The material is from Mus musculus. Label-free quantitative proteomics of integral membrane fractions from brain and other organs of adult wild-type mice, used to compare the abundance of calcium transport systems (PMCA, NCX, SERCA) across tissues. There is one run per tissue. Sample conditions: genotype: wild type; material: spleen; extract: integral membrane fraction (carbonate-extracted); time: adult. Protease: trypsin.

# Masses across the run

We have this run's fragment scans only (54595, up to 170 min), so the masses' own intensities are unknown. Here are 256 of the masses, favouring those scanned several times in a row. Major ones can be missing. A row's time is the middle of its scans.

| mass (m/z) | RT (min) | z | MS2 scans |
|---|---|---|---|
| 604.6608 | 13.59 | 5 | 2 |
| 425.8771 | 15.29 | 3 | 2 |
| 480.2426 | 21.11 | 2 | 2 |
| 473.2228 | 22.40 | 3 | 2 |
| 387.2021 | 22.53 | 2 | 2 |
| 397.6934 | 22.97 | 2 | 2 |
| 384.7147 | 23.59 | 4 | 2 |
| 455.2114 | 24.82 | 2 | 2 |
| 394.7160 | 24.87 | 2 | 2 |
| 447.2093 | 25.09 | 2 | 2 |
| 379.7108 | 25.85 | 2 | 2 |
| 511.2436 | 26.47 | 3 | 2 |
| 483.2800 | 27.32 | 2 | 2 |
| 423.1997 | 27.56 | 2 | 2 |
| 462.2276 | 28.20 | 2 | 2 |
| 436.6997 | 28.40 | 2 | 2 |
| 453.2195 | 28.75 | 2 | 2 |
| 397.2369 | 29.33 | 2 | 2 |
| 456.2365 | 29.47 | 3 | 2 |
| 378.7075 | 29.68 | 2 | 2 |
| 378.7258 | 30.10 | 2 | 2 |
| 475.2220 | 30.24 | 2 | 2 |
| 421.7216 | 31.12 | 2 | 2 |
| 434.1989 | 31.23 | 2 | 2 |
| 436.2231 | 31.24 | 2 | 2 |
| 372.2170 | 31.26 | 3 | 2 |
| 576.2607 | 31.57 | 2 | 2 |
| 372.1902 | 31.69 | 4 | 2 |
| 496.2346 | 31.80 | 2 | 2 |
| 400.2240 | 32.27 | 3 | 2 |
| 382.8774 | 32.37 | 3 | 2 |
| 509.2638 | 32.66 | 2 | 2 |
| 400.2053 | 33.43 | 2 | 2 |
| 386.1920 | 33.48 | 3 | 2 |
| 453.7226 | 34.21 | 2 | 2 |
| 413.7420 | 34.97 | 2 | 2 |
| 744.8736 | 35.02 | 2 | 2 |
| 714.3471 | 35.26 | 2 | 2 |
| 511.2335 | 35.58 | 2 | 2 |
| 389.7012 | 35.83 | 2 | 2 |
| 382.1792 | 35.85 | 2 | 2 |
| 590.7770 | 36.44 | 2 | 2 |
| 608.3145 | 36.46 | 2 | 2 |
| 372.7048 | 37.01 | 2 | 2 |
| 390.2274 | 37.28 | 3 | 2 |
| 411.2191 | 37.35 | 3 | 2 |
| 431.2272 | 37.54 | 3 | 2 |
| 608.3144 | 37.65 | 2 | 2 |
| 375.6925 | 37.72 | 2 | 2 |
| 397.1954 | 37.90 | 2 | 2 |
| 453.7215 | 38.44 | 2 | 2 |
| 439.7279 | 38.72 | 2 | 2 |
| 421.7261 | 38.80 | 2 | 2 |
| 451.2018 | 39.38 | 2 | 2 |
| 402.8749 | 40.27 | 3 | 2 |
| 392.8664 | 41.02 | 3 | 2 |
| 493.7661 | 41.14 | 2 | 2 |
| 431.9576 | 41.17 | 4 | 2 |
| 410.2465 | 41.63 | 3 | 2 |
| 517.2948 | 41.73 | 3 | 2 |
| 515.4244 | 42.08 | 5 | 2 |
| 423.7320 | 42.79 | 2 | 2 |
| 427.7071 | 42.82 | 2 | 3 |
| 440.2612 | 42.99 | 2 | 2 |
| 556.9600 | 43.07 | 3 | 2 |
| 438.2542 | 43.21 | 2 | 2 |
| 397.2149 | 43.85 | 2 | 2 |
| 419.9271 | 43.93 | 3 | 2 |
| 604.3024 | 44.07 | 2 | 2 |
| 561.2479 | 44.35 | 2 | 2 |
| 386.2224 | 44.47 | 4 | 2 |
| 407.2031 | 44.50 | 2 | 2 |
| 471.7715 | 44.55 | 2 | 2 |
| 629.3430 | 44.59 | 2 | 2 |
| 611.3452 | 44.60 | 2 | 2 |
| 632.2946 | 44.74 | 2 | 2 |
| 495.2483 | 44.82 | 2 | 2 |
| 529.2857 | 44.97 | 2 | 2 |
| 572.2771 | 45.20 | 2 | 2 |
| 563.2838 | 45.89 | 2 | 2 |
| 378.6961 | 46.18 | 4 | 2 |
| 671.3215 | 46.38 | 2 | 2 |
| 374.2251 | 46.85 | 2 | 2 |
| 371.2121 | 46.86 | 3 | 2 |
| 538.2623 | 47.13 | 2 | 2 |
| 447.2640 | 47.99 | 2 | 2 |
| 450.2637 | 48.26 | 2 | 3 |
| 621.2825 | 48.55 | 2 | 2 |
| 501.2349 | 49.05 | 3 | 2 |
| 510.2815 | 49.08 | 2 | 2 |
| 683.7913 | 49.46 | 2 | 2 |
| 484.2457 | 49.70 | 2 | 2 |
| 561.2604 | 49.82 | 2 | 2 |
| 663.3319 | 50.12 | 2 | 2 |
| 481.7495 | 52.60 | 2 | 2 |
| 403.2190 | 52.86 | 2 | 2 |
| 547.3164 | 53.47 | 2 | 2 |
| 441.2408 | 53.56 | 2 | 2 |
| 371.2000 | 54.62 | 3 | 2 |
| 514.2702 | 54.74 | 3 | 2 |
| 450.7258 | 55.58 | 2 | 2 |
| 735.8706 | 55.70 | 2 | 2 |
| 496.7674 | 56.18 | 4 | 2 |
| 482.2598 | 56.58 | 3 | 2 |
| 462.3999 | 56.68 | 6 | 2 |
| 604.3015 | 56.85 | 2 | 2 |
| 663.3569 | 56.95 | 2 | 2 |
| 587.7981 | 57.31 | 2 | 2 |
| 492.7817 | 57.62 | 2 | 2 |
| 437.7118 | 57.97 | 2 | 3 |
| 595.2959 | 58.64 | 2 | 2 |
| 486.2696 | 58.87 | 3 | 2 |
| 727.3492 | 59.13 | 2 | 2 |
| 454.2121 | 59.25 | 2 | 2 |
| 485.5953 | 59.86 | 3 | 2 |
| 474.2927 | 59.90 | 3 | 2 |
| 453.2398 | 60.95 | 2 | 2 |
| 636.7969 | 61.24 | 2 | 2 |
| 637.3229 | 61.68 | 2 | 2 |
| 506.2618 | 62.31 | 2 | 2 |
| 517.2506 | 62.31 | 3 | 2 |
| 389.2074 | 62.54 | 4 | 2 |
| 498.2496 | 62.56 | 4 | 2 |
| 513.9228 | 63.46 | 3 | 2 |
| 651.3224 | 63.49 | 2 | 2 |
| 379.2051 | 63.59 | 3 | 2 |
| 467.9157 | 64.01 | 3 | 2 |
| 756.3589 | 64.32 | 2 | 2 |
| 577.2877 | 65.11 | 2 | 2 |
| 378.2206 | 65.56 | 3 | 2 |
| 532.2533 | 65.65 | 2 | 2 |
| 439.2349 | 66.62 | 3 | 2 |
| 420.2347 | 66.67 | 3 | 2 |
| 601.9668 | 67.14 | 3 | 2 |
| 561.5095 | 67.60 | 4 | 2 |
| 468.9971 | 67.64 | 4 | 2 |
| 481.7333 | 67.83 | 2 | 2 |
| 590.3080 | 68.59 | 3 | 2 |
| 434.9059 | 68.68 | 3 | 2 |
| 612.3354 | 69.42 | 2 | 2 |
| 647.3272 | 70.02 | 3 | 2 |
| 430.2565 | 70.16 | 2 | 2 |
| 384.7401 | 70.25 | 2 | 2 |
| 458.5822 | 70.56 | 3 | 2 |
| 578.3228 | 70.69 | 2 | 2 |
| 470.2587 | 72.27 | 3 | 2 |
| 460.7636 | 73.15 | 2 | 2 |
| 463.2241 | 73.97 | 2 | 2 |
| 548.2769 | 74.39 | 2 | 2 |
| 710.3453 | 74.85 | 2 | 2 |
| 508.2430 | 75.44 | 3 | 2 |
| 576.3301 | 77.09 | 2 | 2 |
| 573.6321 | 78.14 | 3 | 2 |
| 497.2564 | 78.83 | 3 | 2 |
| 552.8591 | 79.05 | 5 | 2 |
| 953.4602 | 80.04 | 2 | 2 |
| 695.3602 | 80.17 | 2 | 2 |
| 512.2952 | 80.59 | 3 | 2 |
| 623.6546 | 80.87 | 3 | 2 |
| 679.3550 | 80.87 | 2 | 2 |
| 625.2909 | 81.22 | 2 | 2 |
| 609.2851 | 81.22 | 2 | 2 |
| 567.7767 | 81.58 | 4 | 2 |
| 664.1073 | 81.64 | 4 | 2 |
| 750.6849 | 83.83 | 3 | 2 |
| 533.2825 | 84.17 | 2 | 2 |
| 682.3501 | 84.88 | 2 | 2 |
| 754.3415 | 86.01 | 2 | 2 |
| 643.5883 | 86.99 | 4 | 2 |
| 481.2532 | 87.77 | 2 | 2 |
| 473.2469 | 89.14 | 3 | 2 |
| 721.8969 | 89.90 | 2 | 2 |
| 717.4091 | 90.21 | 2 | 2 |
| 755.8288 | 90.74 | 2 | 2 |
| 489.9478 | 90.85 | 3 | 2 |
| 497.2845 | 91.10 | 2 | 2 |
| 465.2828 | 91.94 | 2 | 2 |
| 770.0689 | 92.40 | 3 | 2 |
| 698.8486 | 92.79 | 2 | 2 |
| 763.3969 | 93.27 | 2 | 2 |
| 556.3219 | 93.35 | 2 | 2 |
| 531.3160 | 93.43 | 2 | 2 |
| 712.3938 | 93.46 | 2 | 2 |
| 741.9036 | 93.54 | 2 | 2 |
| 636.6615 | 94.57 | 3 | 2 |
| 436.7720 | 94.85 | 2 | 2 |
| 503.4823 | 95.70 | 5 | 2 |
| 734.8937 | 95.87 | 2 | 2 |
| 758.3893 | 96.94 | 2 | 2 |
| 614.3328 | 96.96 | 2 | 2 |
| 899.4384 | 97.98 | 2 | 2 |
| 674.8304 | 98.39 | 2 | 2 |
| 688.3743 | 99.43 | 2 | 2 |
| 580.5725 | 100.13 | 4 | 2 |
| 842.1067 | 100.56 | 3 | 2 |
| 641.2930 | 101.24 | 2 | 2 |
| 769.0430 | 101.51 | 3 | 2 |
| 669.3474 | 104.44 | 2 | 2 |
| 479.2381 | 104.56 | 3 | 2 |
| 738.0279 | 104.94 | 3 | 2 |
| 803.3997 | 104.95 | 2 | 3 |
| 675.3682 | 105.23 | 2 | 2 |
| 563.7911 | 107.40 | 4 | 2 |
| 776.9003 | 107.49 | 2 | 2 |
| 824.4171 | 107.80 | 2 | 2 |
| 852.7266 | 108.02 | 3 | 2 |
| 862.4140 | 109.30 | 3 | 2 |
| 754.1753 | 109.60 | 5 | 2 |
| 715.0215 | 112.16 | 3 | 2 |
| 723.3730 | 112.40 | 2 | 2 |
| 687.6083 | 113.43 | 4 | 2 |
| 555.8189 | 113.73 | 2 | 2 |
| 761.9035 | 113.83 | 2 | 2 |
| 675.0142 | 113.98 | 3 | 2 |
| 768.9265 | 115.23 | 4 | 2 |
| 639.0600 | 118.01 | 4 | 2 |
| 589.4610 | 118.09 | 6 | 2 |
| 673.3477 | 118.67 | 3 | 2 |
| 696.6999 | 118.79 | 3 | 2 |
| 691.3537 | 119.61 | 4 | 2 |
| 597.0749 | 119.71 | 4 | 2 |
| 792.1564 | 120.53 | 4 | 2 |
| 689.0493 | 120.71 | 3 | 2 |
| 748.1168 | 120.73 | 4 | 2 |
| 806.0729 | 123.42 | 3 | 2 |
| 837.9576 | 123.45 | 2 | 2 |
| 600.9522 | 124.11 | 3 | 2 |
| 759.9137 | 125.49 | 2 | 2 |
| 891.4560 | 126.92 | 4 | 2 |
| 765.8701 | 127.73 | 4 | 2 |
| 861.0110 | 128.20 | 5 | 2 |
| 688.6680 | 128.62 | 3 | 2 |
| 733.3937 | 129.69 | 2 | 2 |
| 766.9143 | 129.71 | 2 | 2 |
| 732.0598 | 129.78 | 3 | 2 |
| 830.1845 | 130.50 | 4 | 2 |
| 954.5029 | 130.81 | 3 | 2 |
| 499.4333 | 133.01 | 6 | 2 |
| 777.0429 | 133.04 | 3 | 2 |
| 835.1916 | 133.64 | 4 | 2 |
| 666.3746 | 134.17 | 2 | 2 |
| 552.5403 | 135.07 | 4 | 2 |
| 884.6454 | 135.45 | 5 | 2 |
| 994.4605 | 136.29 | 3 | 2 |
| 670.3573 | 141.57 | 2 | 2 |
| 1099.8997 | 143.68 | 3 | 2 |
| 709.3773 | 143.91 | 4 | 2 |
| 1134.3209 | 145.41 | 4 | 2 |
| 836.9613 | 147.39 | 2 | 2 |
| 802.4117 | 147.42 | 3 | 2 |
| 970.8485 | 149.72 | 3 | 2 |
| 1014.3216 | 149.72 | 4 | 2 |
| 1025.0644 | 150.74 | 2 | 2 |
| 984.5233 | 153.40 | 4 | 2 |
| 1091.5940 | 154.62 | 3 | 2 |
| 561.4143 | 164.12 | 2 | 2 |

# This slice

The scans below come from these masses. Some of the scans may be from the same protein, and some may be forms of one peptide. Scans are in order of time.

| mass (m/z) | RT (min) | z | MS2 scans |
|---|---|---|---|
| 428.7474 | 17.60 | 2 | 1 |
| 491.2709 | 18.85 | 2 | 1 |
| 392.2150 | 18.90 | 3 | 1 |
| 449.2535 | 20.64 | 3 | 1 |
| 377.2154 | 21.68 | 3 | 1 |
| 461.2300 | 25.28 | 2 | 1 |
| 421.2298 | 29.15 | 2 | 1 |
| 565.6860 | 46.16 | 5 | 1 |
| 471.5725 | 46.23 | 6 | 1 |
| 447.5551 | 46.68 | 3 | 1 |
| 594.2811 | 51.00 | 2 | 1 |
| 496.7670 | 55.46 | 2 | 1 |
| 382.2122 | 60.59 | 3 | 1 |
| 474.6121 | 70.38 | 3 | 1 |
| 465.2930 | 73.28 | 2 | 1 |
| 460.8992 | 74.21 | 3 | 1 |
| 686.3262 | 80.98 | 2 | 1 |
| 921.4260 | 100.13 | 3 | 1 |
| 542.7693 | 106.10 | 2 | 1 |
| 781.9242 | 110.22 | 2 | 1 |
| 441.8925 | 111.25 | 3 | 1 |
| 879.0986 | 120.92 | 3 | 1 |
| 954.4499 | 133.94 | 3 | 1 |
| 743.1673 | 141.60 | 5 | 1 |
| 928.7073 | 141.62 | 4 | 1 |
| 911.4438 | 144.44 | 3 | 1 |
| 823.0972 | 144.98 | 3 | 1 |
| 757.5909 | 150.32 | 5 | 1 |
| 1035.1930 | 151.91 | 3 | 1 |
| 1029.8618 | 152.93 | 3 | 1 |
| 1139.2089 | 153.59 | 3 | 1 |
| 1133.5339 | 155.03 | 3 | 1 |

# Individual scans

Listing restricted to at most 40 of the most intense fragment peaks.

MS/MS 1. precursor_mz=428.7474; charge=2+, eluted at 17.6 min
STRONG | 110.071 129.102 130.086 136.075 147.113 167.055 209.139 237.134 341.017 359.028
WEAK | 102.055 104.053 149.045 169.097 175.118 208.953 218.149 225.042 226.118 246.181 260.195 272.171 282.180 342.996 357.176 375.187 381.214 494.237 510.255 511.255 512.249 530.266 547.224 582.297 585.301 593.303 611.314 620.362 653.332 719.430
Fragment matches: y1 +K (147.113); y2 +V (246.181); y6 (620.362); y7 +V (719.430); b2 +HV (237.134); b5 +SST (512.249); b6 +V (611.314); y1-H2O (129.102); y1-NH3 (130.086); b5-H2O (494.237); b6-H2O (593.303); a2 (209.139); int(VSST) (375.187); imm(H) (110.071)
Candidates, best first: {"HVSSTVVK": 0.99}
Protein: Heat shock 70 kDa protein 14 (Hspa14, Q99M31)

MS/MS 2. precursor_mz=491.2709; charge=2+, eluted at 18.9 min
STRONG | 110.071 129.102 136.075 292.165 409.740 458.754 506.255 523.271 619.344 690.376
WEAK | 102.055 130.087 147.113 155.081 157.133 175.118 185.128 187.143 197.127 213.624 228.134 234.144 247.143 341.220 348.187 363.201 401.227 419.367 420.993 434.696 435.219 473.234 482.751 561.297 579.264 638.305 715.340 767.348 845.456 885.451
Fragment matches: y1 +K (147.113); y2 +S (234.144); y3 +N (348.187); y4 +S (435.219); y5 +A (506.255); y6 +I (619.344); y7 +A (690.376); y8^2+ +K (409.740); b2 +YK (292.165); b3 +A (363.201); y1-H2O (129.102); y1-NH3 (130.087); y8-NH3^2+ (401.227); int(AI-CO) (157.133); int(AI) (185.128); imm(Y) (136.075)
Candidates, best first: {"YKAIASNSK": 0.99}
Protein: Erlin-2 (Erlin2, Q8BFZ9)

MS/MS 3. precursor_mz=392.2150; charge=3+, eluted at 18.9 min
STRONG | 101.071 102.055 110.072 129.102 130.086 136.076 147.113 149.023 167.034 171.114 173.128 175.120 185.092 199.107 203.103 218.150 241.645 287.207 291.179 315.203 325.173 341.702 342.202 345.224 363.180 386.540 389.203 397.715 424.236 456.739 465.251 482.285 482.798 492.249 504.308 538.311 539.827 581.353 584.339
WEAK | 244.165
Fragment matches: y1 +K (147.113); y2 +A (218.150); b4 (538.311); b6^2+ +QQ (397.715); y1-H2O (129.102); y1-NH3 (130.086); y4-NH3 (492.249); b5-NH3^2+ (325.173); b6-NH3^2+ (389.203); precursor-NH3^3+ (386.540); imm(Q) (101.071); imm(Y) (136.076)
Candidates, best first: {"[+27.9949]-RKPQQQYAK": 0.55, "RK[+27.9949]PQQQYAK": 0.15}
Localization is not certain.
Protein: Thioredoxin-related transmembrane protein 1 (Tmx1, Q8VBT0), if the peptide is right

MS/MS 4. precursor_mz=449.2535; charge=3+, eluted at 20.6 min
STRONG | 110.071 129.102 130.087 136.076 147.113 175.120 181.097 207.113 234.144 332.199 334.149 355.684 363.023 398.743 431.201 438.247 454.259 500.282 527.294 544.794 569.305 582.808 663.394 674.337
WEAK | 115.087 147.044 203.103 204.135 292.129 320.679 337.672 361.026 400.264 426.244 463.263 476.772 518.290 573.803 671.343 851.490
Fragment matches: y1 +K (147.113); y2 +S (234.144); y6 (674.337); y6^2+ (337.672); b2^2+ +KK (129.102); y1-NH3 (130.087); b3-NH3 (426.244); b4-NH3 (527.294)
Candidates, best first: {"KKWTKPVEDSK": 0.90}
Protein: NADH:ubiquinone oxidoreductase core subunit V3 (Ndufv3, Q3U422)

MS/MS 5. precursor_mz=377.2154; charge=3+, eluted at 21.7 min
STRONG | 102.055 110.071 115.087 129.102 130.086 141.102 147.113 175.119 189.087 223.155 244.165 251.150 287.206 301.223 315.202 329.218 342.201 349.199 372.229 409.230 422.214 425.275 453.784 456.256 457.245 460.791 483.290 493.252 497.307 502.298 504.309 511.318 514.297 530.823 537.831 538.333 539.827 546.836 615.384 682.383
Fragment matches: none
Candidates, best first: no reliable match

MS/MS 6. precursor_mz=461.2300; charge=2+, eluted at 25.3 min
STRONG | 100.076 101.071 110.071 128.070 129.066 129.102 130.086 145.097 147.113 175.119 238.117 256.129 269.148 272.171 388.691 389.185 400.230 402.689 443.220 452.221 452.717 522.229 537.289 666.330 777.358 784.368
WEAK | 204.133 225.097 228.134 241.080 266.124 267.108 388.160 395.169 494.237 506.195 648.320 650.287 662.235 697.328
Fragment matches: y1 +R (175.119); y2 +P (272.171); y3 +Q (400.230); y4 +H (537.289); y4^2+ (269.148); y5 +E (666.330); b1 +[+27.9949]-V (128.070); b2 +Q (256.129); b4 +EH (522.229); b5 +Q (650.287); y5-H2O (648.320); y6-NH3 (777.358); y6-H2O^2+ (388.691); y6-NH3^2+ (389.185); b2-H2O (238.117); a1 (100.076); a2 (228.134); a4 (494.237); precursor-H2O^2+ (452.221); precursor-NH3^2+ (452.717); int(HQ) (266.124); int(EH) (267.108); int(QEH) (395.169); imm(Q) (101.071); imm(H) (110.071)
Candidates, best first: {"[+27.9949]-VQEHQPR": 0.90}
Protein: Serine incorporator 3 (Serinc3, Q9QZI9)

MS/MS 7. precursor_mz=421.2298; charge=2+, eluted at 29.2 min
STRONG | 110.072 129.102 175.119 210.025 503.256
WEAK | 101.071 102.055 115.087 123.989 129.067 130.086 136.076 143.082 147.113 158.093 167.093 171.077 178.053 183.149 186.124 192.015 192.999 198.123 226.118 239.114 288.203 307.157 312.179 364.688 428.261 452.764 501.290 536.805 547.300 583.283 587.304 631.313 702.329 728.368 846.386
Fragment matches: y1 +R (175.119); y5 (503.256); y6 +Q (631.313); y7 +P (728.368); y7^2+ (364.688); y1-NH3 (158.093); y6-H2O^2+ (307.157); a2 (183.149); imm(Q) (101.071)
Candidates, best first: {"LPQPSSGR": 0.98}
Protein: NADH:ubiquinone oxidoreductase core subunit V3 (Ndufv3, Q3U422)

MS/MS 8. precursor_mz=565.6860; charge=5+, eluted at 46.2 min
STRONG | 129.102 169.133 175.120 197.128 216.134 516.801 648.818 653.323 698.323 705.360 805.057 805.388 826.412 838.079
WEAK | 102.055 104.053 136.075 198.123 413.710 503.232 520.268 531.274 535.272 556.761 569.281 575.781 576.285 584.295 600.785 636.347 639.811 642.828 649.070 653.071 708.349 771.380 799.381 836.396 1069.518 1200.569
Fragment matches: y1 +R (175.120); y4 +EHQ (569.281); y5 +E (698.323); y6 +K (826.412); y6^2+ (413.710); y8^2+ +NV (520.268); y9^2+ +Q (584.295); y10^2+ +E (648.818); y11^2+ +L (705.360); y19^3+ (771.380); y20^3+ +T (805.057); y21^3+ +V (838.079); b2 +SK (216.134); b12^2+ (642.828); b13^2+ +M (708.349); y9-NH3^2+ (575.781); y10-H2O^2+ (639.811); b2-H2O (198.123); imm(E) (102.055); imm(M) (104.053); y20^3+ iso1 (805.388)
Candidates, best first: {"SKPVTSRPQSSEMLEQNVKEEHQR": 0.99}
Protein: NADH:ubiquinone oxidoreductase core subunit V3 (Ndufv3, Q3U422)

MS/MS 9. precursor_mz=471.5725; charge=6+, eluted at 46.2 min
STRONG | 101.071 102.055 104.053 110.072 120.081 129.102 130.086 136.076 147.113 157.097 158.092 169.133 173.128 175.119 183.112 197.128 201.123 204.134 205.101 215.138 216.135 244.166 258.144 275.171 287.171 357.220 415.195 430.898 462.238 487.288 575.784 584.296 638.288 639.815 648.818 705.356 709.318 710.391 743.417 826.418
Same neutral mass as scan 8, in a different charge state and at about the same time. Shared peaks include that scan's b2, y1, y6, y9^2+, y10^2+ and y11^2+.
Fragment matches: y1 +R (175.119); y6 (826.418); y9^2+ +QNV (584.296); y10^2+ +E (648.818); y11^2+ +L (705.356); b2 +SK (216.135); b3^2+ +P (157.097); y1-NH3 (158.092); y9-NH3^2+ (575.784); y10-H2O^2+ (639.815); imm(Q) (101.071); imm(E) (102.055); imm(M) (104.053); imm(H) (110.072)
Candidates, best first: {"SKPVTSRPQSSEMLEQNVKEEHQR": 0.90}
Protein: NADH:ubiquinone oxidoreductase core subunit V3 (Ndufv3, Q3U422)

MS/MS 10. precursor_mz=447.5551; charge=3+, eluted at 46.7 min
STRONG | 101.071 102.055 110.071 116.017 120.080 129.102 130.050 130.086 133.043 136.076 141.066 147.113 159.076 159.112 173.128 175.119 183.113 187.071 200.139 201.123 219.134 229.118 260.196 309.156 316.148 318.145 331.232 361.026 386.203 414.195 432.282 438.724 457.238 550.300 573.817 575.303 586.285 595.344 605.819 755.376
Fragment matches: y1 +K (147.113); y2 +L (260.196); y3 +A (331.232); y4 +T (432.282); y5 +Y (595.344); y6 +C[+57.0215] (755.376); b2 +AK (200.139); b4 +AD (386.203); b5 +A (457.238); b6 +E (586.285); y1-H2O (129.102); y1-NH3 (130.086); b2-NH3 (183.113); imm(E) (102.055); imm(C(cam)) (133.043); imm(Y) (136.076)
Candidates, best first: {"AKADAEC[+57.0215]YTALK": 0.99}
Protein: Erlin-2 (Erlin2, Q8BFZ9)

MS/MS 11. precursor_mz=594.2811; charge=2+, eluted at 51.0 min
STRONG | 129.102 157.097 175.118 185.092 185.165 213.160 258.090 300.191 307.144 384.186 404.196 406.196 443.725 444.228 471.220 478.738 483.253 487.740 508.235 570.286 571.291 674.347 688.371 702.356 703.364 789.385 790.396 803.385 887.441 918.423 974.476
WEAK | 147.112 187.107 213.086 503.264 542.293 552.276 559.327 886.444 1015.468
Fragment matches: y1 +R (175.118); y6 (674.347); y7 +E (803.385); y8 +D (918.423); y9 +P (1015.468); y9^2+ (508.235)
Candidates, best first: {"ATPDEAADLER": 0.90}
Protein: Palmitoyltransferase ZDHHC14 (Zdhhc14, Q8BQQ1)

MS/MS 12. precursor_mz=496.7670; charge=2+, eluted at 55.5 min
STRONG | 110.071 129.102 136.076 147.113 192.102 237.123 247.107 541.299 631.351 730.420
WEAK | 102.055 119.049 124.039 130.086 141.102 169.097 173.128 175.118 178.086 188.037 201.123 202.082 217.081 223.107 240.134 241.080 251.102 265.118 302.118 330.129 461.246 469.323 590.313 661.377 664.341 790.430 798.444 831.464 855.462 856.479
Fragment matches: none
Candidates, best first: no peptide assigned

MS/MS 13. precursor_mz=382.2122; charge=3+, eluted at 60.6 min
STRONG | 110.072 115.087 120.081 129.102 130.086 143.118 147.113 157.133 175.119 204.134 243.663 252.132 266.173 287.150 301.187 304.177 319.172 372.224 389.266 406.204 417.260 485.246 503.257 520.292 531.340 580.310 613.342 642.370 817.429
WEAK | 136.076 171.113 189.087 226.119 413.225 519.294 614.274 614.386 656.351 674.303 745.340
Fragment matches: y1 +R (175.119); y3 +SG (319.172); y4 +S (406.204); y5 +P (503.257); y5^2+ (252.132); b2 +FR (304.177); b3 +L (417.260); b5 +PQ (642.370); y5-H2O (485.246); b2-NH3 (287.150); a3 (389.266); int(PQ) (226.119); imm(F) (120.081)
Candidates, best first: {"FRLPQPSSGR": 0.99}
Protein: NADH:ubiquinone oxidoreductase core subunit V3 (Ndufv3, Q3U422)

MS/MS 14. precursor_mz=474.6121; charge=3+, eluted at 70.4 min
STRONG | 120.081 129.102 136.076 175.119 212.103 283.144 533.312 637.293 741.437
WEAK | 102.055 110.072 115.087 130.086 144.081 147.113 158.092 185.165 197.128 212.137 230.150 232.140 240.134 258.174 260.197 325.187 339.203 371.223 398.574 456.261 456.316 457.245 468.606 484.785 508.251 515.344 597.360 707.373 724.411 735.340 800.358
Fragment matches: y1 +R (175.119); y4 +AIR (515.344); y4^2+ (258.174); y6 +PE (741.437); y6^2+ (371.223); y8^2+ +NI (484.785); y9^2+ +P (533.312); y10^2+ +K (597.360); y10^3+ (398.574); y1-NH3 (158.092); y6-NH3 (724.411); b3-H2O (339.203); precursor-H2O^3+ (468.606); int(PN) (212.103); int(TK) (230.150); int(PNI) (325.187); imm(E) (102.055)
Candidates, best first: {"[+27.9949]-VTKPNIPEAIRR": 0.80, "VT[+27.9949]KPNIPEAIRR": 0.10}
Localization is not certain.
Protein: Erlin-2 (Erlin2, Q8BFZ9)

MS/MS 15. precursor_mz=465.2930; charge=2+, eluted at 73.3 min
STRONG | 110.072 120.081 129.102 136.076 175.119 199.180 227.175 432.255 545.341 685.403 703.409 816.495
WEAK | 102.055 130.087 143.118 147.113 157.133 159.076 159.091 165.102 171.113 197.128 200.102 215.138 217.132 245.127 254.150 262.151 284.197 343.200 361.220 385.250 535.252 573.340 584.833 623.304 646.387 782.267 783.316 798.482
Fragment matches: y1 +R (175.119); y2 +S (262.151); y3 +V (361.220); y4 +A (432.255); y5 +L (545.341); y6 +T (646.387); y7 +G (703.409); y8 +L (816.495); b2 +LL (227.175); b3 +G (284.197); y2-NH3 (245.127); y7-H2O (685.403); y7-H2O^2+ (343.200); y8-H2O (798.482); a2 (199.180); int(LG-CO) (143.118); int(GT) (159.076); int(LG) (171.113); int(TL-H2O) (197.128); int(TL) (215.138)
Candidates, best first: {"LLGTLAVSR": 0.99}
Protein: Protein phosphatase 1M (Ppm1m, Q8BU27)

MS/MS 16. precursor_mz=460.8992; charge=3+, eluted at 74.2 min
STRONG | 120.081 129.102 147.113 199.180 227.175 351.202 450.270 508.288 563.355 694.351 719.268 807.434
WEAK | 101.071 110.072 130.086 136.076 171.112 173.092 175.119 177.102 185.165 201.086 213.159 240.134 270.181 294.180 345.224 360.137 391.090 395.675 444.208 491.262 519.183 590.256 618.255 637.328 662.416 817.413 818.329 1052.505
Fragment matches: y1 +K (147.113); y2 +F (294.180); y3 +G (351.202); y4 +V (450.270); y5 +L (563.355); y9 (1052.505); b2 +AE (201.086); b4 +KD (444.208); b6 +C[+57.0215]D (719.268); b6^2+ (360.137); b7 +V (818.329); y1-H2O (129.102); y1-NH3 (130.086); a2 (173.092); int(LVG) (270.181); int(DC[+57.0215]D) (391.090); int(KDC[+57.0215]D) (519.183); imm(F) (120.081)
Candidates, best first: {"AEKDC[+57.0215]DVLVGFK": 0.99}
Protein: Serine incorporator 3 (Serinc3, Q9QZI9)

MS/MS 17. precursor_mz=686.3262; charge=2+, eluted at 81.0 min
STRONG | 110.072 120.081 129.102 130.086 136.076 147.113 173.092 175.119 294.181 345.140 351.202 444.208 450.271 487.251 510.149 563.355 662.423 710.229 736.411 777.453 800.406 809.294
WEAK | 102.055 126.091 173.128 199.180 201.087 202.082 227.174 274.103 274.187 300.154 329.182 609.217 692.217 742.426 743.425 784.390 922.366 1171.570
Against scan 16, the neutral mass is about 9.04 Da lighter. Recurring here: scan 16's b2, b4, y1, y2, y3, y4 and y5. Moved by the same mass: scan 16's b6 to 710.229, b7 to 809.294.
Fragment matches: y1 +K (147.113); y2 +F (294.181); y3 +G (351.202); y4 +V (450.271); y5 +L (563.355); y6 +V (662.423); y7 +D (777.453); y10 +KDC[+47.9847] (1171.570); b2 +AE (201.087); b3 +K (329.182); b4 +D (444.208); b6 +C[+47.9847]D (710.229); b7 +V (809.294); y1-H2O (129.102); y1-NH3 (130.086); b6-H2O (692.217); a2 (173.092); int(KDC[+47.9847]D) (510.149); imm(E) (102.055); imm(F) (120.081)
Candidates, best first: {"AEKDC[+47.9847]DVLVGFK": 0.90}
Protein: Serine incorporator 3 (Serinc3, Q9QZI9)

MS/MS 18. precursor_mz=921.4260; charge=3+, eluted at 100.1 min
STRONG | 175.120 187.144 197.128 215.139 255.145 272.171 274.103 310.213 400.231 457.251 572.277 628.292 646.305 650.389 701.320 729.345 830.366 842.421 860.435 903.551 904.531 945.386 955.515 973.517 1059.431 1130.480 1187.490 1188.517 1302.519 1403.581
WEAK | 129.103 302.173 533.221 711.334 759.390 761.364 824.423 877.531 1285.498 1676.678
Fragment matches: y1 +R (175.120); y2 +P (272.171); y3 +Q (400.231); y4 +G (457.251); y5 +D (572.277); y6 +E (701.320); y7 +E (830.366); y8 +D (945.386); y9 +N (1059.431); y10 +A (1130.480); y11 +G (1187.490); y12 +N[+0.9840] (1302.519); y13 +T (1403.581); y16 +GDT (1676.678); b2 +LT (215.139); b8 (761.364); b9 +V (860.435); b10 +I (973.517); y2-NH3 (255.145); y12-NH3 (1285.498); b2-H2O (197.128); b3-H2O (310.213); b9-H2O (842.421); b10-H2O (955.515); a2 (187.144); int(GDT) (274.103); int(TLS) (302.173)
Candidates, best first: {"LTLSGSDSVILGDTTN[+0.9840]GANDEEDGQPR": 0.99}
Protein: Serine incorporator 3 (Serinc3, Q9QZI9)

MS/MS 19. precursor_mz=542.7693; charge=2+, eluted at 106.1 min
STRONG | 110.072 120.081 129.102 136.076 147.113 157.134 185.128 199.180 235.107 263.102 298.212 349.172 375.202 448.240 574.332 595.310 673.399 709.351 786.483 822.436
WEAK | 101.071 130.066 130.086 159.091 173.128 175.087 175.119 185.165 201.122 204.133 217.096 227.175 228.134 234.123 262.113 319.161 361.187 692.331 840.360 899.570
Fragment matches: y1 +K (147.113); y3 +SD (349.172); y4 +V (448.240); y5 +F (595.310); y6 +N (709.351); y7 +I (822.436); b2 +DF (263.102); y1-H2O (129.102); y1-NH3 (130.086); y6-NH3 (692.331); a2 (235.107); int(IN) (228.134); int(NFV) (361.187); int(FIN) (375.202); imm(F) (120.081)
Candidates, best first: {"DFINFVSDK": 0.99}
Protein: Thioredoxin-related transmembrane protein 1 (Tmx1, Q8VBT0)

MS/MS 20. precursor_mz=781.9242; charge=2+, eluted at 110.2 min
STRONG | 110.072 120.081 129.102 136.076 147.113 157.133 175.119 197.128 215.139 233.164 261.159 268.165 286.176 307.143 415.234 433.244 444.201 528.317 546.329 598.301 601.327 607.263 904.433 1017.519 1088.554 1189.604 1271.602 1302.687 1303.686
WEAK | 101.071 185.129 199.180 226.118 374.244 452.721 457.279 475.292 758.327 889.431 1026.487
Fragment matches: y1 +K (147.113); y2 +C[+57.0215] (307.143); y3 +H (444.201); y4 +Y (607.263); y7 +PSI (904.433); y7^2+ (452.721); y8 +L (1017.519); y9 +A (1088.554); y10 +T (1189.604); y11 +I (1302.687); b2 +FI (261.159); b3 +I (374.244); b4 +T (475.292); b5 +A (546.329); y1-H2O (129.102); b4-H2O (457.279); b5-H2O (528.317); a2 (233.164); int(AL-CO) (157.133); int(AL) (185.129); int(IT-H2O) (197.128); int(IT) (215.139); int(ITA-H2O) (268.165); int(ITA) (286.176); int(PSIYH) (598.301); int(PSIYHC[+57.0215]) (758.327); imm(H) (110.072); imm(F) (120.081); imm(Y) (136.076); y11 iso1 (1303.686)
Candidates, best first: {"FIITALPSIYHC[+57.0215]K": 0.99}
Protein: Thioredoxin-related transmembrane protein 1 (Tmx1, Q8VBT0)

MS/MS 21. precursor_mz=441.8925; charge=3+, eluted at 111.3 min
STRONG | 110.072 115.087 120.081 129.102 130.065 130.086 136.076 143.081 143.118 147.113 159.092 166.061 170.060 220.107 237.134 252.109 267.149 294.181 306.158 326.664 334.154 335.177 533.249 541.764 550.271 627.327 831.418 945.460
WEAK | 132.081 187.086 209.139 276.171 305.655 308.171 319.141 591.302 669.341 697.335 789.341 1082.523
Fragment matches: y1 +K (147.113); y2 +F (294.181); y4 +WF (627.327); y6 +GF (831.418); y7 +N (945.460); y8 +H (1082.523); y8^2+ (541.764); y9^2+ +V (591.302); b2 +AA (143.081); b6 (550.271); b7 +F (697.335); y1-H2O (129.102); y1-NH3 (130.086); y2-H2O (276.171); y4-NH3^2+ (305.655); b6-NH3 (533.249); a2 (115.087); int(VH-CO) (209.139); int(VH) (237.134); int(HN) (252.109); int(FW-CO) (306.158); int(AVH) (308.171); int(NGF) (319.141); int(FW) (334.154); imm(H) (110.072); imm(F) (120.081); imm(W) (159.092)
Candidates, best first: {"AAVHNGFWFFK": 0.99}
Protein: Serine incorporator 3 (Serinc3, Q9QZI9) (or a close relative)

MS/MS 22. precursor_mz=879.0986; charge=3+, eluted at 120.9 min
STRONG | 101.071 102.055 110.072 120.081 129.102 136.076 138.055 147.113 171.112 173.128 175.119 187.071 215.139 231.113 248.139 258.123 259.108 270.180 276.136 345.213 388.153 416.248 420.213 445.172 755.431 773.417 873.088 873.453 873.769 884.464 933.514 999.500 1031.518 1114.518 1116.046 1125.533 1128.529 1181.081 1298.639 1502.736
Fragment matches: y1 +K (147.113); y3 +PT (345.213); y4 +A (416.248); y7 +PLE (755.431); y8 +E (884.464); y9 +D (999.500); y10 +E (1128.529); y12 +GL (1298.639); y14 +GF (1502.736); y21^2+ (1116.046); b2 +QF (276.136); y1-H2O (129.102); b2-H2O (258.123); b2-NH3 (259.108); b3-NH3 (388.153); b4-NH3 (445.172); a1 (101.071); a2 (248.139); precursor-H2O^3+ (873.088); int(GL) (171.112); int(EG) (187.071); imm(E) (102.055); imm(F) (120.081)
Candidates, best first: {"QFEGLSDDKLGFGLEDEPLEAPTK": 0.90}
Protein: Erlin-2 (Erlin2, Q8BFZ9)

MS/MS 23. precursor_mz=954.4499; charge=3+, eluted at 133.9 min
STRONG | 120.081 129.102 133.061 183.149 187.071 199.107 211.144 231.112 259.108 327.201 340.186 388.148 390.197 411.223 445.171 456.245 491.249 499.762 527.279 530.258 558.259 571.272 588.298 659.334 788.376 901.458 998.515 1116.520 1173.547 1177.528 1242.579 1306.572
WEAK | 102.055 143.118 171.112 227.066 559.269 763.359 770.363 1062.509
Fragment matches: y1 +N (133.061); y3 +KE (390.197); y4 +T (491.249); y5 +P (588.298); y6 +A (659.334); y7 +E (788.376); y8 +L (901.458); y9 +P (998.515); y9^2+ (499.762); y11 +DE (1242.579); b2 +[-17.0265]-QF (259.108); b3 +E (388.148); b4 +G (445.171); b5 +L (558.259); b10 (1116.520); b11 +G (1173.547); y5-NH3 (571.272); y7-H2O (770.363); b22-NH3^2+ (1177.528); a2 (231.112); a5 (530.258); int(GL-CO) (143.118); int(GL) (171.112); int(PL-CO) (183.149); int(EG) (187.071); int(PT) (199.107); int(PL) (211.144); int(PTK) (327.201); int(EPL) (340.186); int(PLEA) (411.223); int(PTKE) (456.245); imm(E) (102.055); imm(F) (120.081)
Candidates, best first: {"[-17.0265]-QFEGLSDDKLGFGLEDEPLEAPTKEN": 0.99}
Protein: Erlin-2 (Erlin2, Q8BFZ9)

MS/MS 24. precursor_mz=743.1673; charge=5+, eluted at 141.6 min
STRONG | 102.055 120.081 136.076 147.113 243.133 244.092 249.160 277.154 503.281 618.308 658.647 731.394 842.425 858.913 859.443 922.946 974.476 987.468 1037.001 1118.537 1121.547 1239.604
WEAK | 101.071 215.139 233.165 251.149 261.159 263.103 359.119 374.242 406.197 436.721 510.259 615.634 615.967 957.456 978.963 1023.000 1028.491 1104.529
Fragment matches: y1 +K (147.113); y3 +NL (374.242); y4 +E (503.281); y5 +D (618.308); y6 +I (731.394); y7 +Q (859.443); y8 +D (974.476); y9 +F (1121.547); b2 +IH (251.149); b7^2+ (436.721); b8^2+ +F (510.259); b14^2+ (858.913); b15^2+ +Q (922.946); b15^3+ (615.634); b16^2+ +E (987.468); b16^3+ (658.647); b17^2+ +V (1037.001); b18^2+ +Y (1118.537); b20^2+ +IE (1239.604); y7-NH3 (842.425); y8-NH3 (957.456); y9-NH3 (1104.529); b17-NH3^2+ (1028.491); int(TL) (215.139); int(LF-CO) (233.165); int(EL) (243.133); int(DQ) (244.092); int(YI-CO) (249.160); int(LF) (261.159); int(FD) (263.103); int(YI) (277.154); int(DEN) (359.119); int(YIE) (406.197); imm(Q) (101.071); imm(E) (102.055); imm(F) (120.081); imm(Y) (136.076); b15^3+ iso1 (615.967)
Candidates, best first: {"IHHELNQFC[+57.0215]SVHTLQEVYIELFDQIDENLK": 0.99}
Protein: Erlin-2 (Erlin2, Q8BFZ9)

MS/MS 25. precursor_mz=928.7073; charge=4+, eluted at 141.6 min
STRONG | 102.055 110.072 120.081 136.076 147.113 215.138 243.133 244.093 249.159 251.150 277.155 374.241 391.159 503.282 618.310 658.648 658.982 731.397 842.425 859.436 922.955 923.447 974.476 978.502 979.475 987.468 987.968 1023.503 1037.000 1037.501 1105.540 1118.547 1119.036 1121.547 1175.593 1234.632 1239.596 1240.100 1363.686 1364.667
The same neutral mass as scan 24, at another charge and at about the same time. Shared peaks include that scan's b20^2+, y1, y3, y4, y5, y6, y8 and y9.
Fragment matches: y1 +K (147.113); y3 +NL (374.241); y4 +E (503.282); y5 +D (618.310); y6 +I (731.397); y8 +DQ (974.476); y9 +F (1121.547); y10 +L (1234.632); y11 +E (1363.686); b2 +IH (251.150); b15^2+ (922.955); b16^2+ +E (987.468); b16^3+ (658.648); b17^2+ +V (1037.000); b20^2+ +YIE (1239.596); y7-NH3 (842.425); int(TL) (215.138); int(EL) (243.133); int(DQ) (244.093); int(YI-CO) (249.159); int(YI) (277.155); int(FDQ) (391.159); imm(E) (102.055); imm(H) (110.072); imm(F) (120.081); imm(Y) (136.076); b16^3+ iso1 (658.982); b16^2+ iso1 (987.968); b17^2+ iso1 (1037.501); b20^2+ iso1 (1240.100)
Candidates, best first: {"IHHELNQFC[+57.0215]SVHTLQEVYIELFDQIDENLK": 0.99}
Protein: Erlin-2 (Erlin2, Q8BFZ9)

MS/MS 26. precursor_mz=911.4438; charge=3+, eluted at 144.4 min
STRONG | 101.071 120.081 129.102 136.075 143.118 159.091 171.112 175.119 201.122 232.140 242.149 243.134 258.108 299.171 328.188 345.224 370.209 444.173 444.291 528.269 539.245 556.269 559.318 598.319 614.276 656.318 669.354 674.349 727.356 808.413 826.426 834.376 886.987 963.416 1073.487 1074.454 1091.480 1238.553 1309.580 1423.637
Fragment matches: y1 +R (175.119); y2 +G (232.140); y3 +I (345.224); y4 +V (444.291); y5 +D (559.318); y6 +D (674.349); y7 +C[+57.0215] (834.376); y8 +E (963.416); y9 +Q (1091.480); y10 +F (1238.553); y11 +A (1309.580); y12 +N (1423.637); b2 +GI (171.112); b3 +Q (299.171); b4 +A (370.209); b6 +ED (614.276); b7 +L (727.356); b8 +V (826.426); y9-NH3 (1074.454); b8-H2O (808.413); a2 (143.118); int(IQ) (242.149); int(LE) (243.134); int(QE) (258.108); int(DLV) (328.188); int(QAED) (444.173); imm(Q) (101.071); imm(F) (120.081)
Candidates, best first: {"GIQAEDLVIGALENAFQEC[+57.0215]DDVIGR": 0.99}
Protein: Protein phosphatase 1M (Ppm1m, Q8BU27)

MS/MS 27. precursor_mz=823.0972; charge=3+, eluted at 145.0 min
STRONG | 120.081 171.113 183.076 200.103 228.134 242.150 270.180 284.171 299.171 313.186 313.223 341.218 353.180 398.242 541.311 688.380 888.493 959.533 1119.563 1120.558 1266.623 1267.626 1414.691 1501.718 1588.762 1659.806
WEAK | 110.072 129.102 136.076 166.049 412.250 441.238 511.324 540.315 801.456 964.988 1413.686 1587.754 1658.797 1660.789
Fragment matches: y2 +HK (284.171); y5 +SAV (541.311); y6 +F (688.380); y7 +L (801.456); y8 +S (888.493); y9 +A (959.533); y10 +C[+57.0215] (1119.563); y11 +F (1266.623); y12 +F (1413.686); y14 +SS (1587.754); y15 +A (1658.797); b2 +AQ (200.103); b3 +L (313.186); b5 +GA (441.238); b6 +V (540.315); y1-H2O (129.102); b2-NH3 (183.076); b4-NH3 (353.180); int(LG) (171.113); int(GAV) (228.134); int(QL) (242.150); int(AVV) (270.180); int(QLG) (299.171); int(LGAV) (341.218); imm(H) (110.072); imm(F) (120.081); y10 iso1 (1120.558); y11 iso1 (1267.626); y12 iso1 (1414.691)
Candidates, best first: {"AQLGAVVAVASSFFC[+57.0215]ASLFSAVHK": 0.99}
Protein: Erlin-2 (Erlin2, Q8BFZ9)

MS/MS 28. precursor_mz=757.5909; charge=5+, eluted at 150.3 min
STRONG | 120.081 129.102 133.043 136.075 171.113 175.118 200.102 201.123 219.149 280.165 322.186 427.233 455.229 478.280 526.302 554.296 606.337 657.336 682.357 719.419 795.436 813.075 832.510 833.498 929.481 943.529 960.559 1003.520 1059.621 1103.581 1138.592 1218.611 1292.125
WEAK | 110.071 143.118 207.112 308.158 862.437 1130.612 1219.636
Fragment matches: y1 +R (175.118); y5 (657.336); y16^2+ (929.481); y20^2+ (1138.592); y21^2+ +C[+57.0215] (1218.611); b2 +AQ (200.102); imm(H) (110.071); imm(F) (120.081); imm(C(cam)) (133.043); imm(Y) (136.075)
Candidates, best first: {"AQLGAVVAVASSFFC[+57.0215]ASLFSAVHKIEEGHIGVYYR": 0.60}
Protein: Erlin-2 (Erlin2, Q8BFZ9), if the peptide is right

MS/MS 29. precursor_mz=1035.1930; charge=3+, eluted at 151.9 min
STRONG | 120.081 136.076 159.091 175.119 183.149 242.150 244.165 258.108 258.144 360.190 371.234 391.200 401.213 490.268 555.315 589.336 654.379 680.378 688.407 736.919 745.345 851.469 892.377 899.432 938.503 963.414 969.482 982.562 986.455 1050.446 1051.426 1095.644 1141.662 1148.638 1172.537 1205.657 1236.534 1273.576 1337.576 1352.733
Fragment matches: y1 +R (175.119); y3 +PE (401.213); y6 +TNE (745.345); y7 +M[+15.9949] (892.377); y8 +A (963.414); y9 +S (1050.446); y10 +W (1236.534); y11 +T (1337.576); b3 +SGL (258.144); b4 +L (371.234); y9-CH4SO (986.455); y10-CH4SO (1172.537); y11-CH4SO (1273.576); b10-H2O (982.562); b11-H2O (1095.644); int(LQ) (242.150); imm(Y) (136.076); imm(W) (159.091)
Candidates, best first: {"SGLLQSSIITLYTLYLTWSAM[+15.9949]TNEPER": 0.90}
Protein: Serine incorporator 3 (Serinc3, Q9QZI9)

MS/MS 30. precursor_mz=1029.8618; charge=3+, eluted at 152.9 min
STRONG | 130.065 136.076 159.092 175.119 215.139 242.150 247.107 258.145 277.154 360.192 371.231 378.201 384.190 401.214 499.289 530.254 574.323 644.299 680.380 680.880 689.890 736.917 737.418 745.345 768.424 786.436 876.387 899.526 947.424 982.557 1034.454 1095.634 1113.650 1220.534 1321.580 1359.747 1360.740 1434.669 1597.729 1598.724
Compared with scan 29, this peptide measures about 15.99 Da lighter. Shared peaks include scan 29's b3, b4, y1, y3 and y6. Moved by the same mass: that scan's y7 to 876.387, y8 to 947.424, y9 to 1034.454, y10 to 1220.534, y11 to 1321.580.
Fragment matches: y1 +R (175.119); y3 +PE (401.214); y4 +E (530.254); y5 +N (644.299); y6 +T (745.345); y7 +M (876.387); y8 +A (947.424); y9 +S (1034.454); y10 +W (1220.534); y11 +T (1321.580); y12 +L (1434.669); y13 +Y (1597.729); b3 +SGL (258.145); b4 +L (371.231); b5 +Q (499.289); b8 +SSI (786.436); b9 +I (899.526); b11 +TL (1113.650); y3-NH3 (384.190); b8-H2O (768.424); b10-H2O (982.557); b11-H2O (1095.634); b13-H2O (1359.747); b13-NH3 (1360.740); int(IT) (215.139); int(LQ) (242.150); int(LY) (277.154); int(TLY-H2O) (360.192); int(TLY) (378.201); imm(Y) (136.076); imm(W) (159.092); y13 iso1 (1598.724)
Candidates, best first: {"SGLLQSSIITLYTLYLTWSAMTNEPER": 0.99}
Protein: Serine incorporator 3 (Serinc3, Q9QZI9)

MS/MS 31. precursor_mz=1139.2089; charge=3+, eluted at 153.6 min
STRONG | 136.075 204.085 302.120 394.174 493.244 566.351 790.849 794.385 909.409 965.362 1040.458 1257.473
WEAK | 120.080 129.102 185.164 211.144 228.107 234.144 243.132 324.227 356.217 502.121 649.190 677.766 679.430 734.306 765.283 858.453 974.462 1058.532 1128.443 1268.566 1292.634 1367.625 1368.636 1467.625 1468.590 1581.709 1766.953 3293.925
Fragment matches: y2 +SK (234.144); y3 +C[+57.0215] (394.174); y4 +V (493.244); y7 +PGF (794.385); y8 +D (909.409); y9 +M (1040.458); y11 +EV (1268.566); y12 +V (1367.625); b6 (765.283); b8 +AE (965.362); b9 +Y (1128.443); b10 +E (1257.473); b12 +PL (1467.625); y1-H2O (129.102); b4-NH3 (502.121); b5-NH3 (649.190); int(PL) (211.144); int(LE) (243.132); int(PLL) (324.227); int(LLE) (356.217); int(PLLLE) (566.351); imm(F) (120.080); imm(Y) (136.075); y12 iso1 (1368.636)
Candidates, best first: {"QC[+57.0215]DDFVAEYEPLLLEILVEVMDPGFVC[+57.0215]SK": 0.90}
Protein: Prosaposin (Psap, Q61207)

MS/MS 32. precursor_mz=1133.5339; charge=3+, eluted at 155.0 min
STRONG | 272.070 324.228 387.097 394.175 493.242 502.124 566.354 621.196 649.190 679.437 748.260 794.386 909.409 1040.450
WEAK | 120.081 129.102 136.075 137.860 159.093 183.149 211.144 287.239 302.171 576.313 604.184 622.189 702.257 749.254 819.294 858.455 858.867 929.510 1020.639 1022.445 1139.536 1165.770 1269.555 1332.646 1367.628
Against scan 31, the neutral mass is about 17.03 Da lighter. Shared peaks include scan 31's y3, y4, y7, y8, y9 and y12. Shifted by that mass: scan 31's b6 to 748.260.
Fragment matches: y3 +C[+57.0215]SK (394.175); y4 +V (493.242); y7 +PGF (794.386); y8 +D (909.409); y9 +M (1040.450); y12 +VEV (1367.628); b2 +[-17.0265]-QC[+57.0215] (272.070); b3 +D (387.097); b4 +D (502.124); b5 +F (649.190); b6 +V (748.260); b7 +A (819.294); y1-H2O (129.102); y9-H2O (1022.445); a5 (621.196); int(PL-CO) (183.149); int(PL) (211.144); int(PLL) (324.228); int(PLLLE) (566.354); int(PLLLEI) (679.437); imm(F) (120.081); imm(Y) (136.075)
Candidates, best first: {"[-17.0265]-QC[+57.0215]DDFVAEYEPLLLEILVEVMDPGFVC[+57.0215]SK": 0.90}
Protein: Prosaposin (Psap, Q61207)

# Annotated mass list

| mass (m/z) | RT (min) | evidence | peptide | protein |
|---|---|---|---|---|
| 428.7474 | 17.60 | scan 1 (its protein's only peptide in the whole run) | HVSSTVVK | Hspa14 (rests on one peptide) |
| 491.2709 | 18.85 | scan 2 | YKAIASNSK | Erlin2 |
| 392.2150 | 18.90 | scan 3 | [+27.9949]-RKPQQQYAK (uncertain) | Tmx1, if the peptide is right |
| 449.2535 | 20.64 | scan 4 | KKWTKPVEDSK | Ndufv3 |
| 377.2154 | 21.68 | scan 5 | unlabelled | - |
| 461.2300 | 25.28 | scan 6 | [+27.9949]-VQEHQPR | Serinc3 |
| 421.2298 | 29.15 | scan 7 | LPQPSSGR | Ndufv3 |
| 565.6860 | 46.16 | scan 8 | SKPVTSRPQSSEMLEQNVKEEHQR | Ndufv3 |
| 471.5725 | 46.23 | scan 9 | SKPVTSRPQSSEMLEQNVKEEHQR | Ndufv3 |
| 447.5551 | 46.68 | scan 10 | AKADAEC[+57.0215]YTALK | Erlin2 |
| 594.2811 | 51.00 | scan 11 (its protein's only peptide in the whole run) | ATPDEAADLER | Zdhhc14 (rests on one peptide) |
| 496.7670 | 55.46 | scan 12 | unlabelled | - |
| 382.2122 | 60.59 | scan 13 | FRLPQPSSGR | Ndufv3 |
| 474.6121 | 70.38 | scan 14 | [+27.9949]-VTKPNIPEAIRR (site uncertain) | Erlin2 |
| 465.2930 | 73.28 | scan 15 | LLGTLAVSR | Ppm1m |
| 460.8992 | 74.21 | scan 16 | AEKDC[+57.0215]DVLVGFK | Serinc3 |
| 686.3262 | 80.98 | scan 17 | AEKDC[+47.9847]DVLVGFK | Serinc3 |
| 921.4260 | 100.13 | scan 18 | LTLSGSDSVILGDTTN[+0.9840]GANDEEDGQPR | Serinc3 |
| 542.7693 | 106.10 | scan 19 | DFINFVSDK | Tmx1 |
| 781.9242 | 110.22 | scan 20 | FIITALPSIYHC[+57.0215]K | Tmx1 |
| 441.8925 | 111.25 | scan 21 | AAVHNGFWFFK | Serinc3 (or a close relative) |
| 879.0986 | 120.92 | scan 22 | QFEGLSDDKLGFGLEDEPLEAPTK | Erlin2 |
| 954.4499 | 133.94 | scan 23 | [-17.0265]-QFEGLSDDKLGFGLEDEPLEAPTKEN | Erlin2 |
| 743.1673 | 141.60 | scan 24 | IHHELNQFC[+57.0215]SVHTLQEVYIELFDQIDENLK | Erlin2 |
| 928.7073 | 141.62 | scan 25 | IHHELNQFC[+57.0215]SVHTLQEVYIELFDQIDENLK | Erlin2 |
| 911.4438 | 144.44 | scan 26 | GIQAEDLVIGALENAFQEC[+57.0215]DDVIGR | Ppm1m |
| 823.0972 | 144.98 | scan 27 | AQLGAVVAVASSFFC[+57.0215]ASLFSAVHK | Erlin2 |
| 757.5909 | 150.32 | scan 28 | AQLGAVVAVASSFFC[+57.0215]ASLFSAVHKIEEGHIGVYYR (uncertain) | Erlin2, if the peptide is right |
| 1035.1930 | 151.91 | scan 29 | SGLLQSSIITLYTLYLTWSAM[+15.9949]TNEPER | Serinc3 |
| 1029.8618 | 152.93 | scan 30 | SGLLQSSIITLYTLYLTWSAMTNEPER | Serinc3 |
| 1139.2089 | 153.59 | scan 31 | QC[+57.0215]DDFVAEYEPLLLEILVEVMDPGFVC[+57.0215]SK | Psap |
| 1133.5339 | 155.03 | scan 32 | [-17.0265]-QC[+57.0215]DDFVAEYEPLLLEILVEVMDPGFVC[+57.0215]SK | Psap |

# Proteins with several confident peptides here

- Scans 2, 10, 14, 22, 23, 24, 25 and 27: 7 peptides of Erlin-2 (Erlin2, Q8BFZ9). These scans cover residues 2-25, 120-149, 170-181, 256-267, 286-294 and 315-340 of its 340 residues. Scan 28 may belong here too.
- Scans 4, 7, 8, 9 and 13: 4 peptides of NADH:ubiquinone oxidoreductase core subunit V3 (Ndufv3, Q3U422). These scans cover residues 230-240, 244-267 and 454-463 of its 468 residues.
- Scans 6, 16, 17, 18, 21, 29 and 30: 5 peptides of Serine incorporator 3 (Serinc3, Q9QZI9). These scans cover residues 85-96, 127-137, 260-293 and 364-390 of its 472 residues. 1 of the peptides could also come from a close relative.
- Scans 15 and 26: 2 peptides of Protein phosphatase 1M (Ppm1m, Q8BU27). These scans cover residues 183-207 and 331-339 of its 462 residues.
- Scans 19 and 20: 2 peptides of Thioredoxin-related transmembrane protein 1 (Tmx1, Q8VBT0). These scans cover residues 95-107 and 122-130 of its 278 residues. Scan 3 may belong here too.